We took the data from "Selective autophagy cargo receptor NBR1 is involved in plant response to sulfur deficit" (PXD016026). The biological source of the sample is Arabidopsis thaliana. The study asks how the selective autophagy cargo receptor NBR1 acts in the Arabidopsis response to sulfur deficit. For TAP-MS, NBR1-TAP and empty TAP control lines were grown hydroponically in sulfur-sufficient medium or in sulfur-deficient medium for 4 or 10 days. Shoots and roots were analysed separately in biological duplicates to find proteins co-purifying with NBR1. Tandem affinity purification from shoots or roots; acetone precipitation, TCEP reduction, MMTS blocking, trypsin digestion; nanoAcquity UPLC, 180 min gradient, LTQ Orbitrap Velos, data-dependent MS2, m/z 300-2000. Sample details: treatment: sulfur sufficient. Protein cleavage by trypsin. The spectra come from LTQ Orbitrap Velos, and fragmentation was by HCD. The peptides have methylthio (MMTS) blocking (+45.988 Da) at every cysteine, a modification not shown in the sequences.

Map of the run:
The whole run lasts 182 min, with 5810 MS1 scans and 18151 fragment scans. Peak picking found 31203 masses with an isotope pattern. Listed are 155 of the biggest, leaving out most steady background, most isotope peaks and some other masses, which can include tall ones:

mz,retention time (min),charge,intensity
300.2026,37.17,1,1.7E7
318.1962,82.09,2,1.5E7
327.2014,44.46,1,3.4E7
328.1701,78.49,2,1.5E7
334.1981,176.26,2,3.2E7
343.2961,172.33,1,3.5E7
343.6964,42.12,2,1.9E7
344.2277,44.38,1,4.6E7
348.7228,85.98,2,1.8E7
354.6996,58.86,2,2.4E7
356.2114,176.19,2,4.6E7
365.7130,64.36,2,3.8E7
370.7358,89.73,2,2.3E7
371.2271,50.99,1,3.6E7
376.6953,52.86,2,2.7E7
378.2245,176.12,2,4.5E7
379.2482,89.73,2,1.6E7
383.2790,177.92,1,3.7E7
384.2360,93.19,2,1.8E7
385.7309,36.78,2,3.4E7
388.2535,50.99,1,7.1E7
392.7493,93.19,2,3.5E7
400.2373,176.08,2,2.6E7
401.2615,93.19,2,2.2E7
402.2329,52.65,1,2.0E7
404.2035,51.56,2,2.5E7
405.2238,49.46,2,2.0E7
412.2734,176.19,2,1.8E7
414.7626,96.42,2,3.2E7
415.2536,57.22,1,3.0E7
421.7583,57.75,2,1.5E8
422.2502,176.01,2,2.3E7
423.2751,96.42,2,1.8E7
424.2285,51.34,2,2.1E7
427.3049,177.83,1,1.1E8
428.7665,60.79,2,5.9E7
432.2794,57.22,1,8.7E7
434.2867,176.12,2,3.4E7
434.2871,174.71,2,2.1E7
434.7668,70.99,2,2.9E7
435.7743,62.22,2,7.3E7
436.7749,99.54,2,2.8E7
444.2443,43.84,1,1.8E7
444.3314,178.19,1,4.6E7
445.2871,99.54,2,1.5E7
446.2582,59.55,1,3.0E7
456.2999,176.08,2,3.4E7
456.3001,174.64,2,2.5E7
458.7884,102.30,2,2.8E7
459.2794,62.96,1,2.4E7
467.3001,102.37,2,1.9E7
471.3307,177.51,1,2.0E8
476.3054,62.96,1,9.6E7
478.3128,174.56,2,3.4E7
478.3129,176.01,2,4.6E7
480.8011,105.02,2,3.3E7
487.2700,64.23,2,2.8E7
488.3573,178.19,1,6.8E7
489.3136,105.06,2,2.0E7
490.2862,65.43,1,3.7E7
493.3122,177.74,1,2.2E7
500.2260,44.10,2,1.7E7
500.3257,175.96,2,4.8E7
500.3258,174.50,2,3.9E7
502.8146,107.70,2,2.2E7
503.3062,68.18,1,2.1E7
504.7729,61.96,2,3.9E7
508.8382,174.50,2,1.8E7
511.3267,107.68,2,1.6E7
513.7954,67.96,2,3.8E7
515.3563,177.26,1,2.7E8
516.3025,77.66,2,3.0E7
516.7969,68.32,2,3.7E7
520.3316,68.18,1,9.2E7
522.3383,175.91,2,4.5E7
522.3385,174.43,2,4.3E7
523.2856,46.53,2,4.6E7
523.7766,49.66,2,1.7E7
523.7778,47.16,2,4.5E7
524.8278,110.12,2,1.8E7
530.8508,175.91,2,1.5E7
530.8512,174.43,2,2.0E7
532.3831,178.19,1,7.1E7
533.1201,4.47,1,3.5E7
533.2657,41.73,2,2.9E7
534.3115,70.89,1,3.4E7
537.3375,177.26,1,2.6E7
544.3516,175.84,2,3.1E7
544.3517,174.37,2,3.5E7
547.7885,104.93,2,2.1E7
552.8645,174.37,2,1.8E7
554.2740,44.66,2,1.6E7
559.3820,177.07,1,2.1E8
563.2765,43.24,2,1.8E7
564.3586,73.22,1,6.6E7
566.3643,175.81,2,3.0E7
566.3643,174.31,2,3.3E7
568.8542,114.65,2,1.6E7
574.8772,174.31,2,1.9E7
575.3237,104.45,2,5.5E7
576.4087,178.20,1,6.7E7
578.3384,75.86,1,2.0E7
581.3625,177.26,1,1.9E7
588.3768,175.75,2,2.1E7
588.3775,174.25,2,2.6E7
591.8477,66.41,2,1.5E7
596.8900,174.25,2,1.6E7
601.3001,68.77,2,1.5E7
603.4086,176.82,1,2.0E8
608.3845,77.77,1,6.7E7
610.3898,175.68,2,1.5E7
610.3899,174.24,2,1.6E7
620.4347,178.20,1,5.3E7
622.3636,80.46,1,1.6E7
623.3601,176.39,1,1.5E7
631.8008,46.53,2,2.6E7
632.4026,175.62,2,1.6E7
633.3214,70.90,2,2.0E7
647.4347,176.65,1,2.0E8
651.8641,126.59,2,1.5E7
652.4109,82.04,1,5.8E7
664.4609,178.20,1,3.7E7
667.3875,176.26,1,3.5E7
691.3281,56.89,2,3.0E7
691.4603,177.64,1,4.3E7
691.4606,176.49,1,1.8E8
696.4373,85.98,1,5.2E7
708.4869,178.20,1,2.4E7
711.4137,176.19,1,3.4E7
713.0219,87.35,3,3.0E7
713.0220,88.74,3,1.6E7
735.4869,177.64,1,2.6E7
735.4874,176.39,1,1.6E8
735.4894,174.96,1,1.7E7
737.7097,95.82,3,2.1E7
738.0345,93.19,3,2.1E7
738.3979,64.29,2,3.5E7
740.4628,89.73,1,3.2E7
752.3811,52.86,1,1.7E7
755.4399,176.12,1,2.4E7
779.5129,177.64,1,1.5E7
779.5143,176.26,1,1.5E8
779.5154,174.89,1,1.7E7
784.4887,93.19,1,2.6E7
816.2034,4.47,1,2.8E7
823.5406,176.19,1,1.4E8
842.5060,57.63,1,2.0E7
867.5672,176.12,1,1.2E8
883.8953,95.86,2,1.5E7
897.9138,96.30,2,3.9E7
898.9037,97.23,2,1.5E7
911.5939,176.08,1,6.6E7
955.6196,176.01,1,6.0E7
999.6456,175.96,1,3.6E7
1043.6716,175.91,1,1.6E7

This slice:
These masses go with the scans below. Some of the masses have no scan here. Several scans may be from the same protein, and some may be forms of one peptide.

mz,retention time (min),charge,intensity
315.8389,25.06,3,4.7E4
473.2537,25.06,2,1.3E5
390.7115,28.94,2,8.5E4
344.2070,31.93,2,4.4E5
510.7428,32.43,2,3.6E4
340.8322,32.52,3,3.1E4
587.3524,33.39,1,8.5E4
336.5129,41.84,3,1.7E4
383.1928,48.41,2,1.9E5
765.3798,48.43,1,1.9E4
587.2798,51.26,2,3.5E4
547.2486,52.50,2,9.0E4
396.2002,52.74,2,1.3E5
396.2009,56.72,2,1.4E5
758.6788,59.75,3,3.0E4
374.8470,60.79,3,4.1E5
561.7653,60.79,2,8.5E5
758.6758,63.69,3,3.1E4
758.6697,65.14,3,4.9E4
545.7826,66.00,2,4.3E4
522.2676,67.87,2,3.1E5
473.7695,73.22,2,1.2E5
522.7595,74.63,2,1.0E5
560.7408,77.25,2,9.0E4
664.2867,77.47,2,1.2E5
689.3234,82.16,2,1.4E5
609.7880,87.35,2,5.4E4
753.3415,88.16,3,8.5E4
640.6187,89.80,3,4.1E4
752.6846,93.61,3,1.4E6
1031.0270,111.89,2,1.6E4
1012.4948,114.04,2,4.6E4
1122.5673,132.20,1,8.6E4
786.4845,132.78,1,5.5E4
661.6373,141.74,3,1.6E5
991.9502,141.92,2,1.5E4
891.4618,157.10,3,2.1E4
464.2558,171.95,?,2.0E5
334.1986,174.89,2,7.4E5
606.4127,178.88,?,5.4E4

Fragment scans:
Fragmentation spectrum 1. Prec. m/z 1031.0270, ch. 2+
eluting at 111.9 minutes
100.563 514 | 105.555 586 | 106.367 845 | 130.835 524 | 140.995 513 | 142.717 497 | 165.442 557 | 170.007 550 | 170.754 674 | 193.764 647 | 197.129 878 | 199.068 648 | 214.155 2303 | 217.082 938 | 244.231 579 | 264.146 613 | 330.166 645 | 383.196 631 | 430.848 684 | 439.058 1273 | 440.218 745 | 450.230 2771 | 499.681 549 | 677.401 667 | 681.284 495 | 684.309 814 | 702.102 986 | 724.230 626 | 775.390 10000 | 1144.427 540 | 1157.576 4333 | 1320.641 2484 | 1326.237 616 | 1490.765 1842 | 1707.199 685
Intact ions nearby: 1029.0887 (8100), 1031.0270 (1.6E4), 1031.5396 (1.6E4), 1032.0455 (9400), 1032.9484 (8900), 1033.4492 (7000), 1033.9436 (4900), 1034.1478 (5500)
Top candidate: QISELGIYPAVDPLDSTSR (prob. 90%)
Peak annotations: 214.155 a2; 217.082 SE internal; 330.166 ISE internal; 450.230 y4; 775.390 y7; 1157.576 y11; 1320.641 y12

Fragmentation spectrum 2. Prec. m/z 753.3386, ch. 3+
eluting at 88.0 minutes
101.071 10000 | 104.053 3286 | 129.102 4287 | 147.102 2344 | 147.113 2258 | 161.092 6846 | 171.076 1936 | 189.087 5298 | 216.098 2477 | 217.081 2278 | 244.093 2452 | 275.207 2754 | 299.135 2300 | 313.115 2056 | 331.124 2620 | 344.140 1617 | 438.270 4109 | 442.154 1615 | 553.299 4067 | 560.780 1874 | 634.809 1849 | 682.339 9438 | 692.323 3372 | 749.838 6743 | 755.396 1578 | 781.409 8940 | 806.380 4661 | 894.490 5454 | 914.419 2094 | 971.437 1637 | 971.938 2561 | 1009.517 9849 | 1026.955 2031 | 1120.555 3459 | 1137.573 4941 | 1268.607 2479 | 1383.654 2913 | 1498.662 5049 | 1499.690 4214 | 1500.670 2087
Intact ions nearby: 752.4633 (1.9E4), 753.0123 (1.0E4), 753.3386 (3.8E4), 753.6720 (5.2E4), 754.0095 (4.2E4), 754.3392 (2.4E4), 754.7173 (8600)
Top candidate: TSQNSELN[Deamidated]N[Deamidated]MQDLVEDYKK (prob. 99%)
Peak annotations: 101.071 immonium Q; 104.053 immonium M; 129.102 y1-H2O; 147.113 y1; 161.092 a2; 171.076 b2-H2O; 189.087 b2; 216.098 SQ internal; 217.081 SE internal; 244.093 QD internal; 275.207 y2; 299.135 b3-H2O; 313.115 NSE-H2O internal; 331.124 NSE internal; 438.270 y3; 553.299 y4; 560.780 y9-NH3²⁺; 634.809 y10²⁺; 682.339 y5; 692.323 y11²⁺; 749.838 y12²⁺; 781.409 y6; 806.380 y13²⁺; 894.490 y7; 914.419 y15²⁺; 971.437 y16²⁺; 971.938 y16²⁺ M+1; 1009.517 y8; 1026.955 y17-NH3²⁺; 1120.555 y9-NH3; 1137.573 y9; 1268.607 y10; 1383.654 y11; 1498.662 y12

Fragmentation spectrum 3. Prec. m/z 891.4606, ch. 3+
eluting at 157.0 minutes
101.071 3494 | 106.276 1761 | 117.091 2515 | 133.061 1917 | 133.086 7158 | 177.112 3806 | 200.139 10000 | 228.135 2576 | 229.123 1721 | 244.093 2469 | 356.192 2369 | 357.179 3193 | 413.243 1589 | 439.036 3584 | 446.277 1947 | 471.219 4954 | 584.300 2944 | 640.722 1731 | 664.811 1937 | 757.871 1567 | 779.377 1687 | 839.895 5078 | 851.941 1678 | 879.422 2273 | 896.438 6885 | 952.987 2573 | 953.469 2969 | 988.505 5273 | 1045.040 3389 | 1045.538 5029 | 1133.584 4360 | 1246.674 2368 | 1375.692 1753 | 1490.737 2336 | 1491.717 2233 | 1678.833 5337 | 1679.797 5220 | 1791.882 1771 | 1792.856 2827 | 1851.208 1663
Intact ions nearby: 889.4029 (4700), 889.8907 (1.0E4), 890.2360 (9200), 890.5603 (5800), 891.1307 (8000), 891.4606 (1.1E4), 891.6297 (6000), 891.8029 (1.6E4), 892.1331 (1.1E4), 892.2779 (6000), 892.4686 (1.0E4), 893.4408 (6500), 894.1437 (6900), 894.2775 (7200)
Top candidate: NLQDIIAILGMDELSEDDKLTVAR (prob. 99%)
Peak annotations: 101.071 immonium Q; 200.139 a2; 228.135 b2; 244.093 QD internal; 356.192 b3; 357.179 LQD internal; 413.243 DIIA internal; 446.277 y4; 471.219 b4; 584.300 b5; 839.895 y15²⁺; 896.438 y16²⁺; 952.987 y17²⁺; 988.505 y18²⁺; 1045.040 y19²⁺; 1045.538 y19²⁺ M+1; 1133.584 y10; 1246.674 y11; 1375.692 y12; 1490.737 y13; 1791.882 y16

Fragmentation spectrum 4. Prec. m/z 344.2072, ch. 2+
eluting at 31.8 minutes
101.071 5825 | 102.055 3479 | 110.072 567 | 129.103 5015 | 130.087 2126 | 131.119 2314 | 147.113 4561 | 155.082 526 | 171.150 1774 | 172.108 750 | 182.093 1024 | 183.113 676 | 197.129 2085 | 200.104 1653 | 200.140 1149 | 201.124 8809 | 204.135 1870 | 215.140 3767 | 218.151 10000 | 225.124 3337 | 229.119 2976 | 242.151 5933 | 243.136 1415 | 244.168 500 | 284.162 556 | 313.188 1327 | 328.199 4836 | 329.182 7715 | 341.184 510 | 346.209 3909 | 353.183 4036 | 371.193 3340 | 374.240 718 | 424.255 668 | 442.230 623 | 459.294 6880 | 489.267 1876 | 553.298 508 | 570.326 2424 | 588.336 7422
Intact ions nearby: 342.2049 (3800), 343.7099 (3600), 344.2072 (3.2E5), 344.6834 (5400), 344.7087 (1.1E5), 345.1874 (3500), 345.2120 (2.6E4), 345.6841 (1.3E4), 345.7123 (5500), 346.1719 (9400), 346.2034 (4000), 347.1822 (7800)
Top candidate: [Delta:H(2)C(2)]-IGSSVAK (prob. 80%) / PVSSVAK (prob. 10%)
Peak annotations for the leading candidate: 129.103 y1-H2O; 130.087 y1-NH3; 147.113 y1; 197.129 b2; 200.140 y2-H2O; 201.124 y2-NH3; 218.151 y2; 284.162 b3; 353.183 b4-H2O; 371.193 b4

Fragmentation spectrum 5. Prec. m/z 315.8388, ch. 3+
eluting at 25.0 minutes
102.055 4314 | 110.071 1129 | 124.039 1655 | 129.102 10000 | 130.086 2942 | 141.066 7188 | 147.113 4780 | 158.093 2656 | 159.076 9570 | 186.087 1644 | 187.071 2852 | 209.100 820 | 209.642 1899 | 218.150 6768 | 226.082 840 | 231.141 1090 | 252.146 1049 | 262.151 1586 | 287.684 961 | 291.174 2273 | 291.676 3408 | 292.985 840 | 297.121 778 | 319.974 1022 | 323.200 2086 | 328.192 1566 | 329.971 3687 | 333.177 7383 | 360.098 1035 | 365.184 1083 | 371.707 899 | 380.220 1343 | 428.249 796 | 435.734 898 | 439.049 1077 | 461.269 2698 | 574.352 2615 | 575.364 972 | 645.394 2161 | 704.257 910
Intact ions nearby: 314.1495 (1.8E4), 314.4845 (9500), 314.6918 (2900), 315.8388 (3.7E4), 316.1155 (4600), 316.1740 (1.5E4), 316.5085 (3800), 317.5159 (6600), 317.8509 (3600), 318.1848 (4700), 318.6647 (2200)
Top candidate: GENALKDAK (prob. 99%)
Peak annotations: 102.055 immonium E; 129.102 y1-H2O; 130.086 y1-NH3; 147.113 y1; 158.093 NA-CO internal; 159.076 a2; 186.087 NA internal; 187.071 b2; 218.150 y2; 231.141 y4²⁺; 287.684 y5²⁺; 323.200 y6²⁺; 333.177 y3; 371.707 y7-NH3²⁺; 380.220 y7²⁺; 428.249 ALKD internal; 435.734 y8-H2O²⁺; 461.269 y4; 574.352 y5; 645.394 y6

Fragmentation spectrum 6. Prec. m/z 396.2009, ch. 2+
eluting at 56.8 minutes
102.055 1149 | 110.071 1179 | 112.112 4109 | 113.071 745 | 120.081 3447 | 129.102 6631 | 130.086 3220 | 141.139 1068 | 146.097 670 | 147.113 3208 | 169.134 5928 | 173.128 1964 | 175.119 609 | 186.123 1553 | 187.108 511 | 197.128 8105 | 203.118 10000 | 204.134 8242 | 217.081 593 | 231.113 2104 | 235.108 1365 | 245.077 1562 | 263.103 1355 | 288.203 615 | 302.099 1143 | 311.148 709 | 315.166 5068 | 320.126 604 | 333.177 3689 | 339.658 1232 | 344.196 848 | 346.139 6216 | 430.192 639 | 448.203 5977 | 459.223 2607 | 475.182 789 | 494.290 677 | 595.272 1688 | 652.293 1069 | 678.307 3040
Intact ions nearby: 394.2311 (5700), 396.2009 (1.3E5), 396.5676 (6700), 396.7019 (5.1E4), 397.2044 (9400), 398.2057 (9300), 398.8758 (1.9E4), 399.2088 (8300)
Top candidate: [Delta:H(2)C(2)]-LGFDEGK (prob. 85%) / other (prob. 15%)
Peak annotations: 102.055 immonium E; 112.112 a1; 120.081 immonium F; 129.102 y1-H2O; 130.086 y1-NH3; 147.113 y1; 169.134 a2; 186.123 y2-H2O; 187.108 y2-NH3; 197.128 b2; 204.134 y2; 217.081 DE-CO internal; 235.108 FD-CO internal; 245.077 DE internal; 263.103 FD internal; 302.099 DEG internal; 315.166 y3-H2O; 320.126 GFD internal; 333.177 y3; 344.196 b3; 430.192 y4-H2O; 448.203 y4; 459.223 b4; 595.272 y5; 652.293 y6

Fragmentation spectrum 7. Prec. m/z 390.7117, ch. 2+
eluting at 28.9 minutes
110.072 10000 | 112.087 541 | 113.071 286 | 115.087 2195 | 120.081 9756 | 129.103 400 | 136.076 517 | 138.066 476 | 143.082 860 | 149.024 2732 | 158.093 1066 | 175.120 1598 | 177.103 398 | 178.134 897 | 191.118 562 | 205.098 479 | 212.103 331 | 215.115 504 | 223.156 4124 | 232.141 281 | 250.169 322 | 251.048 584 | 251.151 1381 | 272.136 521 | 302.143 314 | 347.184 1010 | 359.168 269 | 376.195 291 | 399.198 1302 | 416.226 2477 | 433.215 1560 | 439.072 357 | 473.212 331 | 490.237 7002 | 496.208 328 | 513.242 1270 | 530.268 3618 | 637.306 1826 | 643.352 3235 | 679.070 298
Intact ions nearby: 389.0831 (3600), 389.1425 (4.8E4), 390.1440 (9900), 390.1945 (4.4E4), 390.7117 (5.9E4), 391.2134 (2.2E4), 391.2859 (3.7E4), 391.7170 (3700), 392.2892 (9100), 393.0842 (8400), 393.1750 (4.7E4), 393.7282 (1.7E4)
Top candidate: HLNPSGR (prob. 99%)
Peak annotations: 110.072 immonium H; 112.087 immonium R-NH3; 158.093 y1-NH3; 175.120 y1; 212.103 NP internal; 215.115 y2-NH3; 223.156 a2; 232.141 y2; 251.151 b2; 302.143 y3-NH3; 347.184 b3-H2O; 399.198 y4-NH3; 416.226 y4; 513.242 y5-NH3; 530.268 y5; 643.352 y6

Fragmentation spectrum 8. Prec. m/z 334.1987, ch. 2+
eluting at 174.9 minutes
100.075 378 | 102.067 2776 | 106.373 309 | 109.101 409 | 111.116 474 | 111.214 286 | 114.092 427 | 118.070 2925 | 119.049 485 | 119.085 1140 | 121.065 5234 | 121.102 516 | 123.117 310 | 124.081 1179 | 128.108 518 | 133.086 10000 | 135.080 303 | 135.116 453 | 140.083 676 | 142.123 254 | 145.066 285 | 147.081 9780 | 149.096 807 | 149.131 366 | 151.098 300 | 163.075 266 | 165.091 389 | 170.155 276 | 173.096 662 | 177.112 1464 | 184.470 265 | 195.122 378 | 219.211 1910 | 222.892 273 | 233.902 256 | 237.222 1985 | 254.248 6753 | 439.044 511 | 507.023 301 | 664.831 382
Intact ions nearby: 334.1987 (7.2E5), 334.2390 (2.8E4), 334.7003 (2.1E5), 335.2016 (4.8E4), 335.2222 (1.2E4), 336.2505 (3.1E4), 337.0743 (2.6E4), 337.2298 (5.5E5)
Top candidate: unknown

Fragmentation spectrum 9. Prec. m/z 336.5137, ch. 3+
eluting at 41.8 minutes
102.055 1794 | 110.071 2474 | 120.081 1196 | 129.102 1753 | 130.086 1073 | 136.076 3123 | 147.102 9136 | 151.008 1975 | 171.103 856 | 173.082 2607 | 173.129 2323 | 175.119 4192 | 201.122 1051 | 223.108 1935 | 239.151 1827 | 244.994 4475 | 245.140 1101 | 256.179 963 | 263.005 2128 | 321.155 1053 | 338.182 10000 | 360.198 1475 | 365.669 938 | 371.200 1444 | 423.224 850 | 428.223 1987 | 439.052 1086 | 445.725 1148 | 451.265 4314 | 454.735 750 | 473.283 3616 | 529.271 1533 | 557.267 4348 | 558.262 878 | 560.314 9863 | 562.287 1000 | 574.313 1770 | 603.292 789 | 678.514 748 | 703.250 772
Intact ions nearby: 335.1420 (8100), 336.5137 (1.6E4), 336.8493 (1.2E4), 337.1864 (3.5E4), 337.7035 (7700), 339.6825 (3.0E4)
Top candidate: VRN[Deamidated]GELYR (prob. 98%)
Peak annotations: 102.055 immonium E; 120.081 b2-NH3²⁺; 136.076 immonium Y; 175.119 y1; 239.151 b2-NH3; 256.179 b2; 321.155 y2-NH3; 338.182 y2; 371.200 b3; 428.223 b4; 445.725 y7-H2O²⁺; 451.265 y3; 454.735 y7²⁺; 529.271 a5; 557.267 b5

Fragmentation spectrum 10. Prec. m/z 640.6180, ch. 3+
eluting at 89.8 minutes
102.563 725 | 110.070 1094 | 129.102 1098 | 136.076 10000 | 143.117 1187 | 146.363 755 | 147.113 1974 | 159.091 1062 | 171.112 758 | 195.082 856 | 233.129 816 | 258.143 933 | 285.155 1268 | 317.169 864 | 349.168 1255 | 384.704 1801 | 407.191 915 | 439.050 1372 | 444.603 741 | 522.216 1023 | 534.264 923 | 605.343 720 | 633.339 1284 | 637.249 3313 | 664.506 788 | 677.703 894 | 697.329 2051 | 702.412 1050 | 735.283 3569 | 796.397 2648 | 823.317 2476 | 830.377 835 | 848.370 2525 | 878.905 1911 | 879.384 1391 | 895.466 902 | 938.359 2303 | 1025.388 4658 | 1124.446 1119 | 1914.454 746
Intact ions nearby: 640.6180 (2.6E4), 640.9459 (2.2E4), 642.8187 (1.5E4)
Top candidate: YPIEHGVVSN[Deamidated]WDDMEK (prob. 99%)
Peak annotations: 110.070 immonium H; 129.102 y1-H2O; 136.076 immonium Y; 147.113 y1; 159.091 immonium W; 233.129 a2; 258.143 y2-H2O; 349.168 b6²⁺; 407.191 y3; 522.216 y4; 534.264 PIEHG internal; 637.249 y5; 697.329 b6; 796.397 b7; 823.317 y6; 830.377 y14²⁺; 878.905 y15²⁺; 895.466 b8; 938.359 y7; 1025.388 y8; 1124.446 y9

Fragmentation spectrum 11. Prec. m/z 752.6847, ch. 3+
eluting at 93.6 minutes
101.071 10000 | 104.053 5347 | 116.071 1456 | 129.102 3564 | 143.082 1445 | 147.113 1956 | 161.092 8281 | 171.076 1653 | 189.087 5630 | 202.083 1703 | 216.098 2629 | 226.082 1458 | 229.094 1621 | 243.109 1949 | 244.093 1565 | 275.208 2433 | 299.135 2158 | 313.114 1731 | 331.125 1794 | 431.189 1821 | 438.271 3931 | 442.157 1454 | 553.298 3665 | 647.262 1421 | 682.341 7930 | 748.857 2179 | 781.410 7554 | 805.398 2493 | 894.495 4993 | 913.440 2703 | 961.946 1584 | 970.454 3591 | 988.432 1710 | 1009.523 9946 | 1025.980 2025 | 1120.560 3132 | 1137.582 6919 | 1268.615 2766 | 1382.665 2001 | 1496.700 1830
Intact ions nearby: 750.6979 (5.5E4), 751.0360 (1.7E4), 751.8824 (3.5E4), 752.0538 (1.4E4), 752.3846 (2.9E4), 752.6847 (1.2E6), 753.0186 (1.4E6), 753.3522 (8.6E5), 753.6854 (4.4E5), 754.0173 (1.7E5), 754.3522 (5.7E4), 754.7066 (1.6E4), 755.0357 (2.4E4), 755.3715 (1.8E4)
Compared with scan 2, the neutral mass is about 1.96 Da lighter. Recurring here: that scan's y3, y4, y5, y6, y7, y8, y9 and y10. Moved by the same mass, divided by the ion's charge: that scan's y12 to 1496.700, y12²⁺ to 748.857, y13²⁺ to 805.398, y15²⁺ to 913.440, y16²⁺ to 970.454.
Top candidate: TSQNSELNNMQDLVEDYKK (prob. 99%)
Peak annotations: 101.071 immonium Q; 104.053 immonium M; 129.102 y1-H2O; 147.113 y1; 161.092 a2; 171.076 b2-H2O; 189.087 b2; 202.083 NS internal; 216.098 SQ internal; 229.094 NN internal; 243.109 QN internal; 244.093 QD internal; 275.208 y2; 299.135 b3-H2O; 313.114 NSE-H2O internal; 331.125 NSE internal; 431.189 b4; 438.271 y3; 553.298 y4; 647.262 b6; 682.341 y5; 748.857 y12²⁺; 781.410 y6; 805.398 y13²⁺; 894.495 y7; 913.440 y15²⁺; 961.946 y16-NH3²⁺; 970.454 y16²⁺; 988.432 b9; 1009.523 y8; 1025.980 y17-NH3²⁺; 1120.560 y9-NH3; 1137.582 y9; 1268.615 y10; 1382.665 y11; 1496.700 y12

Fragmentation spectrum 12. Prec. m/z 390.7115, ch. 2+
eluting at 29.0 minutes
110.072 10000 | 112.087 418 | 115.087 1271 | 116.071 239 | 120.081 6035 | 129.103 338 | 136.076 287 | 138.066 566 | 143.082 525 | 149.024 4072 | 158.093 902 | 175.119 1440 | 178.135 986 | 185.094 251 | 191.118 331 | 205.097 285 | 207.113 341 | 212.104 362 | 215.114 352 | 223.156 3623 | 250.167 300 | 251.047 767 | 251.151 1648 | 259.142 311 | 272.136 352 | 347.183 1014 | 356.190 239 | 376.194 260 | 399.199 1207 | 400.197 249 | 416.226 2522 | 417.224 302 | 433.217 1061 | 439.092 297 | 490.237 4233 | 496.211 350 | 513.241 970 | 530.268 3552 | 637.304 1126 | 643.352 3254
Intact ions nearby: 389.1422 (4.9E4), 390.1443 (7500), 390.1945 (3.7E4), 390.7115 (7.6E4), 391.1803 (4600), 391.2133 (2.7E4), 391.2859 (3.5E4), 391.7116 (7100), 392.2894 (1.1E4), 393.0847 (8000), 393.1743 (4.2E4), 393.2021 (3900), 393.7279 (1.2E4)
Same precursor as scan 7 and at about the same time. The peaks in common include scan 7's b2, y1, y4, y5 and y6.
Top candidate: HLNPSGR (prob. 98%)
Peak annotations: 110.072 immonium H; 112.087 immonium R-NH3; 158.093 y1-NH3; 175.119 y1; 185.094 PS internal; 212.104 NP internal; 215.114 y2-NH3; 223.156 a2; 251.151 b2; 347.183 b3-H2O; 399.199 y4-NH3; 416.226 y4; 513.241 y5-NH3; 530.268 y5; 643.352 y6

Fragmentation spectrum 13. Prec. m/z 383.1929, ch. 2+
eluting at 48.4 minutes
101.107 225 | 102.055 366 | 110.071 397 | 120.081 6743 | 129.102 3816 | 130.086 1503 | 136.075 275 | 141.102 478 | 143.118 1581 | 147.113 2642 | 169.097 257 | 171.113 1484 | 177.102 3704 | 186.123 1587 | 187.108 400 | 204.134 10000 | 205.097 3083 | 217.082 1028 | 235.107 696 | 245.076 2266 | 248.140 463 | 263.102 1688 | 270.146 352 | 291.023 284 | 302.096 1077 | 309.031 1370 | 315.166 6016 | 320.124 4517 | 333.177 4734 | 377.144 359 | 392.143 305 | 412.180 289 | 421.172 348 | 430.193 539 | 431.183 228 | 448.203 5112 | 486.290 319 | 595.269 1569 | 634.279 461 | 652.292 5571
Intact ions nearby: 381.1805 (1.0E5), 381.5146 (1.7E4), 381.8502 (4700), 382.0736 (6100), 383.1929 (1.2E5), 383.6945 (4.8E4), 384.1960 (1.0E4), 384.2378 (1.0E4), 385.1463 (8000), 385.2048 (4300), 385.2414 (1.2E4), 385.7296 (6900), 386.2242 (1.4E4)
Compared with scan 6, the neutral mass is about 26.02 Da lighter. Recurring here: that scan's y1, y2, y3, y4, y5 and y6. Shifted by that mass: scan 6's b2 to 171.113.
Top candidate: LGFDEGK (prob. 99%)
Peak annotations: 101.107 immonium K; 102.055 immonium E; 120.081 immonium F; 129.102 y1-H2O; 130.086 y1-NH3; 143.118 a2; 147.113 y1; 171.113 b2; 177.102 GF-CO internal; 186.123 y2-H2O; 187.108 y2-NH3; 204.134 y2; 205.097 GF internal; 217.082 DE-CO internal; 235.107 FD-CO internal; 245.076 DE internal; 263.102 FD internal; 302.096 DEG internal; 315.166 y3-H2O; 320.124 GFD internal; 333.177 y3; 392.143 FDE internal; 430.193 y4-H2O; 448.203 y4; 595.269 y5; 634.279 y6-H2O; 652.292 y6

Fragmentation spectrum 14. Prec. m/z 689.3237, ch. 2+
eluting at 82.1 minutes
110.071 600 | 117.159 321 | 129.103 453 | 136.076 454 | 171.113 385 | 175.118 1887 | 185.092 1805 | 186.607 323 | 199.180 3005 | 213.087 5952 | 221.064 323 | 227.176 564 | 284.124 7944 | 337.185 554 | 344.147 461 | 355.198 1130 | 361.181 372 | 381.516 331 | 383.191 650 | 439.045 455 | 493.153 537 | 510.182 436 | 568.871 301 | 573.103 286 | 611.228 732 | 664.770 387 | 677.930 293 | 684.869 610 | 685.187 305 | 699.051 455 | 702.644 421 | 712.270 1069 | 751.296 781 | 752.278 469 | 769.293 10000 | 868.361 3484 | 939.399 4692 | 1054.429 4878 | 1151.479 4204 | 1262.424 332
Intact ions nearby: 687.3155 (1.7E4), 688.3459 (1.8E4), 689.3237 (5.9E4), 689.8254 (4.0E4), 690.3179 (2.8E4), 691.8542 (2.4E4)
Top candidate: LLPDAVGTTCGER (prob. 99%)
Peak annotations: 171.113 AV internal; 175.118 y1; 185.092 PD-CO internal; 199.180 a2; 213.087 PD internal; 227.176 b2; 284.124 PDA internal; 361.181 y3; 383.191 PDAV internal; 493.153 y4-NH3; 510.182 y4; 611.228 y5; 712.270 y6; 752.278 y7-NH3; 769.293 y7; 868.361 y8; 939.399 y9; 1054.429 y10; 1151.479 y11

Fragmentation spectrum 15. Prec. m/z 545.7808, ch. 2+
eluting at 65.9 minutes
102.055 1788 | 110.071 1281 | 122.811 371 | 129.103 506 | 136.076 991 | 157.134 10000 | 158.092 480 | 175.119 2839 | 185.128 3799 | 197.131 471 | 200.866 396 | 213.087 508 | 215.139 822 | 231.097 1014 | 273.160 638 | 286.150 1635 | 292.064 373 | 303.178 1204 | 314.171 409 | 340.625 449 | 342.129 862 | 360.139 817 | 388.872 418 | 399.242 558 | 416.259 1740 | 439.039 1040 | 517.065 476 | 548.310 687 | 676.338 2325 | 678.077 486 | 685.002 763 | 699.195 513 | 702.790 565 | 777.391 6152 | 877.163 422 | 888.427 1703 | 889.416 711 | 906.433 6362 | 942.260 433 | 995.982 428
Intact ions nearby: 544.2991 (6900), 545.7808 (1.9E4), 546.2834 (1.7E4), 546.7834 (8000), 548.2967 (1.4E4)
Top candidate: ALETEMLQR (prob. 99%)
Peak annotations: 102.055 immonium E; 157.134 a2; 158.092 y1-NH3; 175.119 y1; 185.128 b2; 213.087 ET-H2O internal; 231.097 ET internal; 286.150 y2-NH3; 303.178 y2; 314.171 b3; 342.129 ETE-H2O internal; 360.139 ETE internal; 416.259 y3; 676.338 y5; 777.391 y6; 888.427 y7-H2O; 889.416 y7-NH3; 906.433 y7

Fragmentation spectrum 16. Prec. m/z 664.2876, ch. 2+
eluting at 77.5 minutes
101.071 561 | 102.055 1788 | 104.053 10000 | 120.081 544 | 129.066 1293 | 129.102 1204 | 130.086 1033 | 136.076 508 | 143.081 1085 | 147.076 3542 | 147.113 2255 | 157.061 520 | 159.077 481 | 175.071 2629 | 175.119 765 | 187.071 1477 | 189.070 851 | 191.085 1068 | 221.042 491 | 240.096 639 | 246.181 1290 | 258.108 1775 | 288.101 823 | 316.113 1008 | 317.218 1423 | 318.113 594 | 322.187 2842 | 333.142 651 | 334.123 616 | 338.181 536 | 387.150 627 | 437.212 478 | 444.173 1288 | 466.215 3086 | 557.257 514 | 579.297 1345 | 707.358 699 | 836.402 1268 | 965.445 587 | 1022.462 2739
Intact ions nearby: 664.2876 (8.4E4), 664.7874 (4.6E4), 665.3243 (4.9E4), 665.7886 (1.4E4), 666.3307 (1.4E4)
Top candidate: SSMGEEQICAVK (prob. 99%)
Peak annotations: 101.071 immonium Q; 102.055 immonium E; 104.053 immonium M; 129.102 y1-H2O; 130.086 y1-NH3; 147.076 a2; 147.113 y1; 157.061 b2-H2O; 159.077 GE-CO internal; 175.071 b2; 187.071 GE internal; 189.070 MG internal; 221.042 CA internal; 240.096 EQ-H2O internal; 246.181 y2; 258.108 EQ internal; 288.101 b3-H2O; 316.113 GEE internal; 317.218 y3; 318.113 MGE internal; 334.123 ICA internal; 387.150 EEQ internal; 444.173 GEEQ internal; 466.215 y4; 579.297 y5; 707.358 y6; 836.402 y7; 965.445 y8; 1022.462 y9

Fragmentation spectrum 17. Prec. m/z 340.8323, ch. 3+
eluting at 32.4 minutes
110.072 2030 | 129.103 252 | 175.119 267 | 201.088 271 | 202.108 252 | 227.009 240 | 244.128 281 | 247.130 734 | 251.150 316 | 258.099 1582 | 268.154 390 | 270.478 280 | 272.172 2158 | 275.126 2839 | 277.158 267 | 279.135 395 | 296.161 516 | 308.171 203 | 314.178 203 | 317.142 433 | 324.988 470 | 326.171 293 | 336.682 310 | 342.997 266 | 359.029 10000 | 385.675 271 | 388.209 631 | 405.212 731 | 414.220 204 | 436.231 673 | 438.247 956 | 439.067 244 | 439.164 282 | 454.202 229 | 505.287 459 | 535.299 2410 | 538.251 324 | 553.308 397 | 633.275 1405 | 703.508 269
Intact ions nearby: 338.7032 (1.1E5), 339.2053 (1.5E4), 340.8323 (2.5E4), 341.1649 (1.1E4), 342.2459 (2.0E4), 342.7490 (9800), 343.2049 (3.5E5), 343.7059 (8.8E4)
Top candidate: IHHPPS[Phospho]PR (prob. 98%)
Peak annotations: 110.072 immonium H; 175.119 y1; 251.150 b2; 268.154 y5-H3PO4²⁺; 272.172 y2; 308.171 precursor-H3PO4³⁺; 317.142 y5²⁺; 326.171 b6-H3PO4²⁺; 336.682 y6-H3PO4²⁺; 385.675 y6²⁺; 388.209 b3; 405.212 y7-H3PO4²⁺; 438.247 y4-H3PO4; 454.202 y7²⁺; 535.299 y5-H3PO4; 633.275 y5

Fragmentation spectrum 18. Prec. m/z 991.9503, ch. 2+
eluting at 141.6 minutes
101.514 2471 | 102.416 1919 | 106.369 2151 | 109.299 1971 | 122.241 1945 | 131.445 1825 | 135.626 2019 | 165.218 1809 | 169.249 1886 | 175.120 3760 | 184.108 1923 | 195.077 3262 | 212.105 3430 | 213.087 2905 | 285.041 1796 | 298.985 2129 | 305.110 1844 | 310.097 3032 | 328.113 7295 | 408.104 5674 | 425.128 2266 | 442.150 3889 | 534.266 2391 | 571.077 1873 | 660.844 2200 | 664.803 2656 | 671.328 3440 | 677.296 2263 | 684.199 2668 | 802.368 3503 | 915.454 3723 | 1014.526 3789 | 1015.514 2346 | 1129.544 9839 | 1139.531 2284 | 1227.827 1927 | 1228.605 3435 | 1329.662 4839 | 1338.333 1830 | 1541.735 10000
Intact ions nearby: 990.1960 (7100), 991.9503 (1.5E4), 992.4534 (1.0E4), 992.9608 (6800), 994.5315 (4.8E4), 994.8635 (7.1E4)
Top candidate: NPDDPDTVDVIMHMLDR (prob. 99%)
Peak annotations: 175.120 y1; 184.108 a2; 195.077 b2-NH3; 212.105 b2; 213.087 PD internal; 310.097 b3-NH3; 328.113 PDD internal; 425.128 b4-NH3; 442.150 b4; 534.266 y4; 671.328 y5; 802.368 y6; 915.454 y7; 1014.526 y8; 1129.544 y9; 1228.605 y10; 1329.662 y11; 1541.735 y13

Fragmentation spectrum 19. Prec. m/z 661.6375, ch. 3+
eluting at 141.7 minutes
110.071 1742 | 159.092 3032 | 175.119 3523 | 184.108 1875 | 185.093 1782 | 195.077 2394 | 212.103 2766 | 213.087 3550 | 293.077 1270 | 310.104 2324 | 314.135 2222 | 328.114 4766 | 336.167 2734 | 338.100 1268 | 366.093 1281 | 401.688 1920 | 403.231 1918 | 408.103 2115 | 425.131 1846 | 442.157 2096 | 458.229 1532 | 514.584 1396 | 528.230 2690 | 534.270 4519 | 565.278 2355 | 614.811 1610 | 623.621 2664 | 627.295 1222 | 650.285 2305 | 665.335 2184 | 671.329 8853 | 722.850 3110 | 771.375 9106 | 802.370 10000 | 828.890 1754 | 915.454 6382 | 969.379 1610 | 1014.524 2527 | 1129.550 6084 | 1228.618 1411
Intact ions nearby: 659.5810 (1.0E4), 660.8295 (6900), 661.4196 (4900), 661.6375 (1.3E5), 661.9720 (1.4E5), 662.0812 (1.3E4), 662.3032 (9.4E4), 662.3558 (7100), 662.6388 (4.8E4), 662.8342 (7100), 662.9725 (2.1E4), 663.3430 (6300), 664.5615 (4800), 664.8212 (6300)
Same neutral mass as scan 18, at another charge and at about the same time. The peaks in common include that scan's y1, y4, y5, y6, y7, y8, y9 and y10.
Top candidate: NPDDPDTVDVIMHMLDR (prob. 99%)
Peak annotations: 110.071 immonium H; 175.119 y1; 184.108 a2; 185.093 PD-CO internal; 195.077 b2-NH3; 212.103 b2; 213.087 PD internal; 310.104 b3-NH3; 314.135 PDT internal; 328.114 PDD internal; 336.167 y5²⁺; 401.688 y6²⁺; 403.231 y3; 425.131 b4-NH3; 442.157 b4; 458.229 y7²⁺; 528.230 PDTVD internal; 534.270 y4; 565.278 y9²⁺; 614.811 y10²⁺; 623.621 y16³⁺; 627.295 PDTVDV internal; 665.335 y11²⁺; 671.329 y5; 722.850 y12²⁺; 771.375 y13²⁺; 802.370 y6; 828.890 y14²⁺; 915.454 y7; 969.379 b9; 1014.524 y8; 1129.550 y9; 1228.618 y10

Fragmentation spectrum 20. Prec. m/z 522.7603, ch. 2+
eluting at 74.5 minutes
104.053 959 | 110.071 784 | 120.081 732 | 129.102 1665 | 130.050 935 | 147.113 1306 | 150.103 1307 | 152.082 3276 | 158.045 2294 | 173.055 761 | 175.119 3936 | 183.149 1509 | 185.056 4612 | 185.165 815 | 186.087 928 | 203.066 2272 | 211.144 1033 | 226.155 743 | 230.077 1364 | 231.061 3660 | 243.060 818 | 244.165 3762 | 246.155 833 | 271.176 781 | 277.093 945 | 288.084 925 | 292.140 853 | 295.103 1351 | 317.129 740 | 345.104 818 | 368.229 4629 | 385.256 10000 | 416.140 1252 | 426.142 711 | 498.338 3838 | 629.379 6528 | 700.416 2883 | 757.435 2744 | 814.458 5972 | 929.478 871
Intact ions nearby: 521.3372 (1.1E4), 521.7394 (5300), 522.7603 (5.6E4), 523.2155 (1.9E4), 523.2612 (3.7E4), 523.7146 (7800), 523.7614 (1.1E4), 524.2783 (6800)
Top candidate: N[Deamidated]DGGAMIPIR (prob. 98%)
Peak annotations: 104.053 immonium M; 173.055 DG internal; 175.119 y1; 183.149 IP-CO internal; 186.087 GGA internal; 203.066 a2; 211.144 IP internal; 230.077 DGG internal; 231.061 b2; 271.176 y2-NH3; 288.084 b3; 317.129 GGAM internal; 345.104 b4; 368.229 y3-NH3; 385.256 y3; 416.140 b5; 498.338 y4; 629.379 y5; 700.416 y6; 757.435 y7; 814.458 y8; 929.478 y9

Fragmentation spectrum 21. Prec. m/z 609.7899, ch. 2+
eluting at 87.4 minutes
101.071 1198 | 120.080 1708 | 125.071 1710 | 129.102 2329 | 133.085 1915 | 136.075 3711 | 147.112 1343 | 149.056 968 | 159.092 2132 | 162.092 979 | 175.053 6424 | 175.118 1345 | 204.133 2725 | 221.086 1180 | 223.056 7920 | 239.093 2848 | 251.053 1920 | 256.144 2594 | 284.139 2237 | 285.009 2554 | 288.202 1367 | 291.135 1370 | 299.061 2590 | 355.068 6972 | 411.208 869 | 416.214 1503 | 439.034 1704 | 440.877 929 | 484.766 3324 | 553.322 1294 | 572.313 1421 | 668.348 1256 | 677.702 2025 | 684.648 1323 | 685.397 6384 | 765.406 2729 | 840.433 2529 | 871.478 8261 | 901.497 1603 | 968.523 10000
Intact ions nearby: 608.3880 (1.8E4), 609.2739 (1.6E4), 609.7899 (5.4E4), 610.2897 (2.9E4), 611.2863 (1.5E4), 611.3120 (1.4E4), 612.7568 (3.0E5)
Top candidate: TCPWLRPDGK (prob. 99%)
Peak annotations: 129.102 y1-H2O; 147.112 y1; 159.092 immonium W; 204.133 y2; 223.056 a2; 251.053 b2; 256.144 PW-CO internal; 284.139 PW internal; 416.214 y4; 484.766 y8²⁺; 553.322 PWLR internal; 572.313 y5; 685.397 y6; 765.406 PWLRPD internal; 871.478 y7; 968.523 y8

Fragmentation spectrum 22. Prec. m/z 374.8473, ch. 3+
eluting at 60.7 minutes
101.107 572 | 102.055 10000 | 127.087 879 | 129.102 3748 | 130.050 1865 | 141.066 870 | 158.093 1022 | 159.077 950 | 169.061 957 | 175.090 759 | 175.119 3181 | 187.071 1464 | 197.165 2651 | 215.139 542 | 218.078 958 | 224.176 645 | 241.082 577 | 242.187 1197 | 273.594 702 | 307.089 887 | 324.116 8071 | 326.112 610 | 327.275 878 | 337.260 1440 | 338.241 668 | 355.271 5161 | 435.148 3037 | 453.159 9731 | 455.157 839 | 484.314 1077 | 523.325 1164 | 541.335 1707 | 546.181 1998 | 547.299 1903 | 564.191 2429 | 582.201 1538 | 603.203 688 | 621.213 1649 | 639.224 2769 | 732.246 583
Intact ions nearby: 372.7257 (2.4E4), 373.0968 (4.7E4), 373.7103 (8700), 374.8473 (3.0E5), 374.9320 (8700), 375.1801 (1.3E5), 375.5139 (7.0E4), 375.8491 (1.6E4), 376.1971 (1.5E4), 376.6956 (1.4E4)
Top candidate: KLLEGEECR (prob. 99%)
Peak annotations: 101.107 a1; 102.055 immonium E; 158.093 y1-NH3; 159.077 EG-CO internal; 169.061 EG-H2O internal; 175.119 y1; 187.071 EG internal; 218.078 y3-H2O²⁺; 224.176 b2-H2O; 242.187 b2; 307.089 y2-NH3; 324.116 y2; 327.275 a3; 337.260 b3-H2O; 338.241 b3-NH3; 355.271 b3; 435.148 y3-H2O; 453.159 y3; 484.314 b4; 523.325 b5-H2O; 541.335 b5; 564.191 y4-H2O; 582.201 y4; 621.213 y5-H2O; 639.224 y5

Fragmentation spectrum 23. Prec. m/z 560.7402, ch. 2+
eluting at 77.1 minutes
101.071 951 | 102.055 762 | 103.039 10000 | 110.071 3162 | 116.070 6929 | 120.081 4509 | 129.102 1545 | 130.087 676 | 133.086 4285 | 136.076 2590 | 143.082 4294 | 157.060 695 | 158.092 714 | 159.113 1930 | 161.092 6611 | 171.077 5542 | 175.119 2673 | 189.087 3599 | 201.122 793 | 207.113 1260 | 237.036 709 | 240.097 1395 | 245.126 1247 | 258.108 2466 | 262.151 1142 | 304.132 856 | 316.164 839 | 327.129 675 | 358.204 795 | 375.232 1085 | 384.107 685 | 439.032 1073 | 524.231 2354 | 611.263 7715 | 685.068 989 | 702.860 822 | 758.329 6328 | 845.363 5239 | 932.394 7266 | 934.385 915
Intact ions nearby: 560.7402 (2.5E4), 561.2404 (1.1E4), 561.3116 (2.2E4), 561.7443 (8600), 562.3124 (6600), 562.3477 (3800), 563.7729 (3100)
Top candidate: STSSFSCLSR (prob. 99%)
Peak annotations: 120.081 immonium F; 158.092 y1-NH3; 161.092 a2; 171.077 b2-H2O; 175.119 y1; 189.087 b2; 201.122 LS internal; 237.036 SC internal; 245.126 y2-NH3; 258.108 b3-H2O; 262.151 y2; 358.204 y3-NH3; 375.232 y3; 384.107 FSC internal; 524.231 y4; 611.263 y5; 758.329 y6; 845.363 y7; 932.394 y8

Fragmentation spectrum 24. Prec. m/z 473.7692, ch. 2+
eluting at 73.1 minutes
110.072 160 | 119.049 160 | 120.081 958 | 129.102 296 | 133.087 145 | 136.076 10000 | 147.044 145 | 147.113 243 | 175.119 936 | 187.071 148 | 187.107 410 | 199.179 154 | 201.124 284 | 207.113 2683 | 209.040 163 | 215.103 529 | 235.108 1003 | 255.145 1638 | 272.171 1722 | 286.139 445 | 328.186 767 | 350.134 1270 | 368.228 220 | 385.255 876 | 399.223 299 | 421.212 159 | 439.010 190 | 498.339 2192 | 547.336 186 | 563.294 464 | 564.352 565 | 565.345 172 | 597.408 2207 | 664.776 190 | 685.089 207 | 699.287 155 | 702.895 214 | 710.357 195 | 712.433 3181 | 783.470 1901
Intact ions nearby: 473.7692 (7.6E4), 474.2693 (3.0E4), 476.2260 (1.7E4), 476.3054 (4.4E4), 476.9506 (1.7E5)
Top candidate: YADVIIPR (prob. 99%)
Peak annotations: 136.076 immonium Y; 175.119 y1; 187.071 AD internal; 187.107 DV-CO internal; 207.113 a2; 215.103 DV internal; 235.108 b2; 255.145 y2-NH3; 272.171 y2; 286.139 ADV internal; 328.186 DVI internal; 350.134 b3; 368.228 y3-NH3; 385.255 y3; 399.223 ADVI internal; 498.339 y4; 597.408 y5; 712.433 y6; 783.470 y7

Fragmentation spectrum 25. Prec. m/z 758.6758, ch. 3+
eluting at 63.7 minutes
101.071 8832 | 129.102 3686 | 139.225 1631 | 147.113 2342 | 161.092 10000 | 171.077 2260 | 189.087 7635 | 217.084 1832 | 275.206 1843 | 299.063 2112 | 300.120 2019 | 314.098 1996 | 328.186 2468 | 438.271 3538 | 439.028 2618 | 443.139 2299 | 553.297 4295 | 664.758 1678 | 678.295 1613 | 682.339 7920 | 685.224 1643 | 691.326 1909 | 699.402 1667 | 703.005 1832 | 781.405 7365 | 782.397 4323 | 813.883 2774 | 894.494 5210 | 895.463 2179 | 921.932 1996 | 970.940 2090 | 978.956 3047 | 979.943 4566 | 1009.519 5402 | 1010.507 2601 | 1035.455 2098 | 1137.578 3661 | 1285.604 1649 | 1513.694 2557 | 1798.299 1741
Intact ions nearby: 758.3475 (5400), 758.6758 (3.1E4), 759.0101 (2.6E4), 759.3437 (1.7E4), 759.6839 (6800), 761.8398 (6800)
Compared with scan 2, the neutral mass is about 16.01 Da heavier. Recurring here: that scan's y2, y3, y4, y5, y6, y7, y8 and y9.
Top candidate: TSQ[Deamidated]NSELN[Deamidated]NM[Oxidation]QDLVEDYKK (prob. 55%) / TSQ[Deamidated]NSELNN[Deamidated]M[Oxidation]QDLVEDYKK (prob. 30%) / other (prob. 15%)
Peak annotations for the leading candidate: 101.071 immonium Q; 129.102 y1-H2O; 147.113 y1; 161.092 a2; 171.077 b2-H2O; 189.087 b2; 275.206 y2; 300.120 b3-H2O; 328.186 DLV internal; 438.271 y3; 553.297 y4; 682.339 y5; 691.326 y11-NH3²⁺; 781.405 y6; 813.883 y13²⁺; 894.494 y7; 921.932 y15²⁺; 978.956 y16²⁺; 1009.519 y8; 1137.578 y9; 1513.694 y12

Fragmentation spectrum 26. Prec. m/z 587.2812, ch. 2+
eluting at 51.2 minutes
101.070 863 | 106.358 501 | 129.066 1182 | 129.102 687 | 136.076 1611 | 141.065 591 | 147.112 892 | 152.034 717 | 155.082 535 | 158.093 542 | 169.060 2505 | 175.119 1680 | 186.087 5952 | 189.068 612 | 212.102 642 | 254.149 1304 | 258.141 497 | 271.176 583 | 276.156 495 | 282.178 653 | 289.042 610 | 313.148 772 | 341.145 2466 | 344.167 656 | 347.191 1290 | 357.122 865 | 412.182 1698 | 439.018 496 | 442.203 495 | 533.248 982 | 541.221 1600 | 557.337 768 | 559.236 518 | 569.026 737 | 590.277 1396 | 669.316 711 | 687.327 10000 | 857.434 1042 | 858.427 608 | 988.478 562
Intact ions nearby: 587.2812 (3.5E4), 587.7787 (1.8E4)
Top candidate: GQMGLPGGEAEK (prob. 99%)
Peak annotations: 101.070 immonium Q; 129.102 y1-H2O; 147.112 y1; 155.082 PG internal; 158.093 a2; 169.060 b2-NH3; 186.087 b2; 189.068 MG internal; 212.102 PGG internal; 258.141 y2-H2O; 276.156 y2; 341.145 PGGE internal; 344.167 y7²⁺; 347.191 y3; 357.122 b4-NH3; 412.182 PGGEA internal; 533.248 y5; 541.221 PGGEAE internal; 590.277 y6; 669.316 y7-H2O; 687.327 y7; 857.434 y9; 988.478 y10

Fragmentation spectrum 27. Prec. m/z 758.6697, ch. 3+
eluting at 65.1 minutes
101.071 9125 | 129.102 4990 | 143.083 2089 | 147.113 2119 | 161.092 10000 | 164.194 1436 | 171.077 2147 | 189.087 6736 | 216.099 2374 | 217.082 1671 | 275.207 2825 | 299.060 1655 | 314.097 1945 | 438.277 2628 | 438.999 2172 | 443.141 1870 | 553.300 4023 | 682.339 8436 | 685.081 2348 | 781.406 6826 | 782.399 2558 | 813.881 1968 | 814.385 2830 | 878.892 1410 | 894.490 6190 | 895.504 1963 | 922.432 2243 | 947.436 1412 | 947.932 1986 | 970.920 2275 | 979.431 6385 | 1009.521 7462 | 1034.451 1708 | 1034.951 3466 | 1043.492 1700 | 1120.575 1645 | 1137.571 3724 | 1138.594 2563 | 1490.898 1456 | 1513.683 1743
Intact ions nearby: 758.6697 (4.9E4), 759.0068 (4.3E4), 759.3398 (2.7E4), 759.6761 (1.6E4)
Top candidate: TSQN[Deamidated]SELN[Deamidated]NM[Oxidation]QDLVEDYKK (prob. 40%) / TSQN[Deamidated]SELNN[Deamidated]M[Oxidation]QDLVEDYKK (prob. 25%) / TSQNSELN[Deamidated]N[Deamidated]M[Oxidation]QDLVEDYKK (prob. 15%) / other (prob. 20%)
Peak annotations for the leading candidate: 101.071 immonium Q; 129.102 y1-H2O; 147.113 y1; 161.092 a2; 171.077 b2-H2O; 189.087 b2; 216.099 SQ internal; 217.082 SE internal; 275.207 y2; 438.277 y3; 553.300 y4; 682.339 y5; 781.406 y6; 813.881 y13²⁺; 814.385 y13²⁺ M+1; 894.490 y7; 947.436 y16-CH4SO²⁺; 947.932 y16-CH4SO²⁺ M+1; 970.920 y16-NH3²⁺; 979.431 y16²⁺; 1009.521 y8; 1034.451 y17-H2O²⁺; 1034.951 y17-NH3²⁺; 1137.571 y9; 1513.683 y12

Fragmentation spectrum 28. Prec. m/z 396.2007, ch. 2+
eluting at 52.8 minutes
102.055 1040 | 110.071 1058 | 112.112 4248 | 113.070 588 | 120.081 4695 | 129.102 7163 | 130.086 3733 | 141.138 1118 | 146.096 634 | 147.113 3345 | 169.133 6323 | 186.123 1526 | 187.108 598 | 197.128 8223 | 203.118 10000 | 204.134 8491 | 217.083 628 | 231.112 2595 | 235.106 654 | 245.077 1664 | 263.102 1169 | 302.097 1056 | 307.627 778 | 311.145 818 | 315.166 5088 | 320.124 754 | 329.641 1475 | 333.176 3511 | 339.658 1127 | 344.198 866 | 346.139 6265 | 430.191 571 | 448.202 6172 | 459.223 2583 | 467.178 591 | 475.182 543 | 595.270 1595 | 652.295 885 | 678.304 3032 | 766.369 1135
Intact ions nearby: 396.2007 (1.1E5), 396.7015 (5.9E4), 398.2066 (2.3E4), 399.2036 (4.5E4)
Same precursor as scan 6, but 4 min earlier. The peaks in common include scan 6's b3, b4, y1, y2, y3, y4, y5 and y6.
Top candidate: [Delta:H(2)C(2)]-LGFDEGK (prob. 85%) / other (prob. 15%)
Peak annotations: 102.055 immonium E; 112.112 a1; 120.081 immonium F; 129.102 y1-H2O; 130.086 y1-NH3; 147.113 y1; 169.133 a2; 186.123 y2-H2O; 187.108 y2-NH3; 197.128 b2; 204.134 y2; 217.083 DE-CO internal; 235.106 FD-CO internal; 245.077 DE internal; 263.102 FD internal; 302.097 DEG internal; 315.166 y3-H2O; 320.124 GFD internal; 333.176 y3; 344.198 b3; 430.191 y4-H2O; 448.202 y4; 459.223 b4; 595.270 y5; 652.295 y6

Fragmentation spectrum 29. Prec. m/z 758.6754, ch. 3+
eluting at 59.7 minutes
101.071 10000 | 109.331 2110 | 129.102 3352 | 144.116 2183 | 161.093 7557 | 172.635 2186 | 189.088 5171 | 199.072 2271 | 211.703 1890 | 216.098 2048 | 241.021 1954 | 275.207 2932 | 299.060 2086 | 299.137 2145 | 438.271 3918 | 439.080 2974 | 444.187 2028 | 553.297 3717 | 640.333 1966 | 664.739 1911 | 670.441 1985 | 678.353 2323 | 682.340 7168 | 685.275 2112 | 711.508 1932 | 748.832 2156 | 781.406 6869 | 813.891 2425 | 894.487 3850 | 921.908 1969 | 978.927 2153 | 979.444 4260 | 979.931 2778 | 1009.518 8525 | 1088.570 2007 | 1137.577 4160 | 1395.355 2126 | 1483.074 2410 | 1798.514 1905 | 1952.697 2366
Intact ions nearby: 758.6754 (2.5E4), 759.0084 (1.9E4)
Compared with scan 2, the neutral mass is about 16.01 Da heavier. Recurring here: scan 2's y2, y3, y4, y5, y6, y7, y8 and y9. Moved by the same mass, divided by the ion's charge: that scan's y16²⁺ to 979.444.
Top candidate: TSQN[Deamidated]SELN[Deamidated]NM[Oxidation]QDLVEDYKK (prob. 60%) / TSQN[Deamidated]SELNN[Deamidated]M[Oxidation]QDLVEDYKK (prob. 35%)
Peak annotations for the leading candidate: 101.071 immonium Q; 129.102 y1-H2O; 161.093 a2; 189.088 b2; 216.098 SQ internal; 275.207 y2; 299.137 b3-H2O; 438.271 y3; 553.297 y4; 682.340 y5; 748.832 y12-NH3²⁺; 781.406 y6; 813.891 y13²⁺; 894.487 y7; 979.444 y16²⁺; 1009.518 y8; 1137.577 y9

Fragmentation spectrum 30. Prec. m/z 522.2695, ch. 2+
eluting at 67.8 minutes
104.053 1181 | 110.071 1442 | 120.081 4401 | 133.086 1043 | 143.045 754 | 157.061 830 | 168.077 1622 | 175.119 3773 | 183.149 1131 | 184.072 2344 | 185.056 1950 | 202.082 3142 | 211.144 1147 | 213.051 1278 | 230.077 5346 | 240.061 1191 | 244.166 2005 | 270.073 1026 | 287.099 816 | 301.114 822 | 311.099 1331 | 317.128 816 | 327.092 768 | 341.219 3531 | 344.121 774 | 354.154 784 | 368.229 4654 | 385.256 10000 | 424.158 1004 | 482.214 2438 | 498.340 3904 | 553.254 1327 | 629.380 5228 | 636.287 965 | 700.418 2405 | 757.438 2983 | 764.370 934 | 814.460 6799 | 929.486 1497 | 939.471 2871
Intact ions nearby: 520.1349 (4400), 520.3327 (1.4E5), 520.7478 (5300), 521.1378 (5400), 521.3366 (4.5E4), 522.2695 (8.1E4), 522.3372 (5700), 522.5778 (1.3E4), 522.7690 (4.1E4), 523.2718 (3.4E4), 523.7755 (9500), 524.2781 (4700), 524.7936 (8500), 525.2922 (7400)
Compared with scan 20, the neutral mass is about 0.98 Da lighter. The peaks in common include scan 20's y1, y3, y4, y5, y6, y7, y8 and y9. Moved by the same mass: that scan's b2 to 230.077, b3 to 287.099, b4 to 344.121.
Top candidate: NDGGAMIPIR (prob. 99%)
Peak annotations: 104.053 immonium M; 175.119 y1; 183.149 IP-CO internal; 202.082 a2; 211.144 IP internal; 213.051 b2-NH3; 230.077 b2; 270.073 b3-NH3; 287.099 b3; 301.114 DGGA internal; 317.128 GGAM internal; 327.092 b4-NH3; 344.121 b4; 368.229 y3-NH3; 385.256 y3; 498.340 y4; 629.380 y5; 700.418 y6; 757.438 y7; 814.460 y8; 929.486 y9

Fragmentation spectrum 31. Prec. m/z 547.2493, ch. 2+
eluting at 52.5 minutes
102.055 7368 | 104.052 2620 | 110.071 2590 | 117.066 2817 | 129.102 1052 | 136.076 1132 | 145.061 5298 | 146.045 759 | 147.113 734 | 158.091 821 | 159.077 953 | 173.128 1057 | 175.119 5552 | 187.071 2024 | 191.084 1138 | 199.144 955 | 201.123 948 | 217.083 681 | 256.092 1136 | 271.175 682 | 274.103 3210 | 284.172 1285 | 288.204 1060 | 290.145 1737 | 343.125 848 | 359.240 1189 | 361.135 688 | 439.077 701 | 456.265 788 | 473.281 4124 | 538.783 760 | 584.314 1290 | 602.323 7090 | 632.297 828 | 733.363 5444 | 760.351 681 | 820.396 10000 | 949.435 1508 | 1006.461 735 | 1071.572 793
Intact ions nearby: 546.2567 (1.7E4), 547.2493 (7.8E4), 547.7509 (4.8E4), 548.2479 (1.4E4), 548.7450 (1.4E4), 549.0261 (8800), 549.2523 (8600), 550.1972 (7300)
Top candidate: SGESMENALR (prob. 99%)
Peak annotations: 102.055 immonium E; 104.052 immonium M; 117.066 a2; 145.061 b2; 158.091 y1-NH3; 159.077 GE-CO internal; 175.119 y1; 187.071 GE internal; 217.083 ES internal; 256.092 b3-H2O; 271.175 y2-NH3; 274.103 b3; 288.204 y2; 343.125 b4-H2O; 359.240 y3; 361.135 b4; 473.281 y4; 584.314 y5-H2O; 602.323 y5; 733.363 y6; 820.396 y7; 949.435 y8; 1006.461 y9

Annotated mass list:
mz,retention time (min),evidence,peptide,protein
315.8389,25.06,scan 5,GENALKDAK,-
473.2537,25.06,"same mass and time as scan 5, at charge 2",GENALKDAK,-
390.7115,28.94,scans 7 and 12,HLNPSGR,METK3 (or a close relative)
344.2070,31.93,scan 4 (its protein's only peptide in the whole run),[Delta:H(2)C(2)]-IGSSVAK (uncertain),"TUFA, if the peptide is right (rests on one peptide)"
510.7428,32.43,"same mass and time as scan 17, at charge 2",IHHPPS[Phospho]PR,PHOS32
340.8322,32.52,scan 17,IHHPPS[Phospho]PR,PHOS32
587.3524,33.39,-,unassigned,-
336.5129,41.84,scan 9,VRN[Deamidated]GELYR,SUS1 (or a close relative)
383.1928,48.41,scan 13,LGFDEGK,ELF5A-2
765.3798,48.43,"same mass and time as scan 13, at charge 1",LGFDEGK,ELF5A-2
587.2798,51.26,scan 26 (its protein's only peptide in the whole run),GQMGLPGGEAEK,MNF13.5 (rests on one peptide)
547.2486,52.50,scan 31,SGESMENALR,UKL1 (or a close relative)
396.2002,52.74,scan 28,[Delta:H(2)C(2)]-LGFDEGK,ELF5A-2
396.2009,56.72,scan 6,[Delta:H(2)C(2)]-LGFDEGK,ELF5A-2
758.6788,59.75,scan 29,TSQN[Deamidated]SELN[Deamidated]NM[Oxidation]QDLVEDYKK (site uncertain),-
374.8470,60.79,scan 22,KLLEGEECR,-
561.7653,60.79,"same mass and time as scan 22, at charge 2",KLLEGEECR,-
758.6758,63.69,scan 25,TSQ[Deamidated]NSELN[Deamidated]NM[Oxidation]QDLVEDYKK (site uncertain),-
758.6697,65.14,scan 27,TSQN[Deamidated]SELN[Deamidated]NM[Oxidation]QDLVEDYKK (site uncertain),-
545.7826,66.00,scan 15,ALETEMLQR,SUS4
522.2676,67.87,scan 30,NDGGAMIPIR,METK3
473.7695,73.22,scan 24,YADVIIPR,UKL1 (or a close relative)
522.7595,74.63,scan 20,N[Deamidated]DGGAMIPIR,METK3
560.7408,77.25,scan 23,STSSFSCLSR,-
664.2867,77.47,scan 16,SSMGEEQICAVK,ELF5A-2
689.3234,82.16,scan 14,LLPDAVGTTCGER,SUS1
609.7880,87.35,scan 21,TCPWLRPDGK,METK3 (or a close relative)
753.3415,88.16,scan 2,TSQNSELN[Deamidated]N[Deamidated]MQDLVEDYKK,-
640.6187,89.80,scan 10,YPIEHGVVSN[Deamidated]WDDMEK,ACT8 (or a close relative)
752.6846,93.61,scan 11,TSQNSELNNMQDLVEDYKK,-
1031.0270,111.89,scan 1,QISELGIYPAVDPLDSTSR,At5g08670 (or a close relative)
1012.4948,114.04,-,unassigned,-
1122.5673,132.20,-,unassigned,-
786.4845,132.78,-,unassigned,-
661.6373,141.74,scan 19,NPDDPDTVDVIMHMLDR,-
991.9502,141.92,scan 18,NPDDPDTVDVIMHMLDR,-
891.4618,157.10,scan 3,NLQDIIAILGMDELSEDDKLTVAR,At5g08670 (or a close relative)
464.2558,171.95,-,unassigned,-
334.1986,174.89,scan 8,unassigned,-
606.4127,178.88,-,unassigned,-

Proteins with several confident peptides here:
- Scans 1 and 3: 2 peptides of ATP synthase subunit beta-1, mitochondrial (At5g08670, P83483). These scans cover residues 415-433 and 460-483 of its 556 residues. Each could also come from a close relative.
- Scans 6, 13, 16 and 28: 2 peptides of Eukaryotic translation initiation factor 5A-2 (ELF5A-2, Q93VP3). These scans cover residues 128-134 and 142-153 of its 159 residues.
- Scans 7, 12, 20, 21 and 30: 3 peptides of S-adenosylmethionine synthase 3 (METK3, Q9SJL8). These scans cover residues 160-169, 178-187 and 231-237 of its 390 residues. 2 of the peptides could also come from a close relative.
- Scans 9 and 14: 2 peptides of Sucrose synthase 1 (SUS1, P49040). These scans cover residues 340-352 and 652-659 of its 808 residues. 1 of the peptides could also come from a close relative.
- Scans 24 and 31: 2 peptides of Uridine/cytidine kinase UKL1, chloroplastic (UKL1, Q9FKS0). These scans cover residues 237-244 and 352-361 of its 486 residues. Each could also come from a close relative.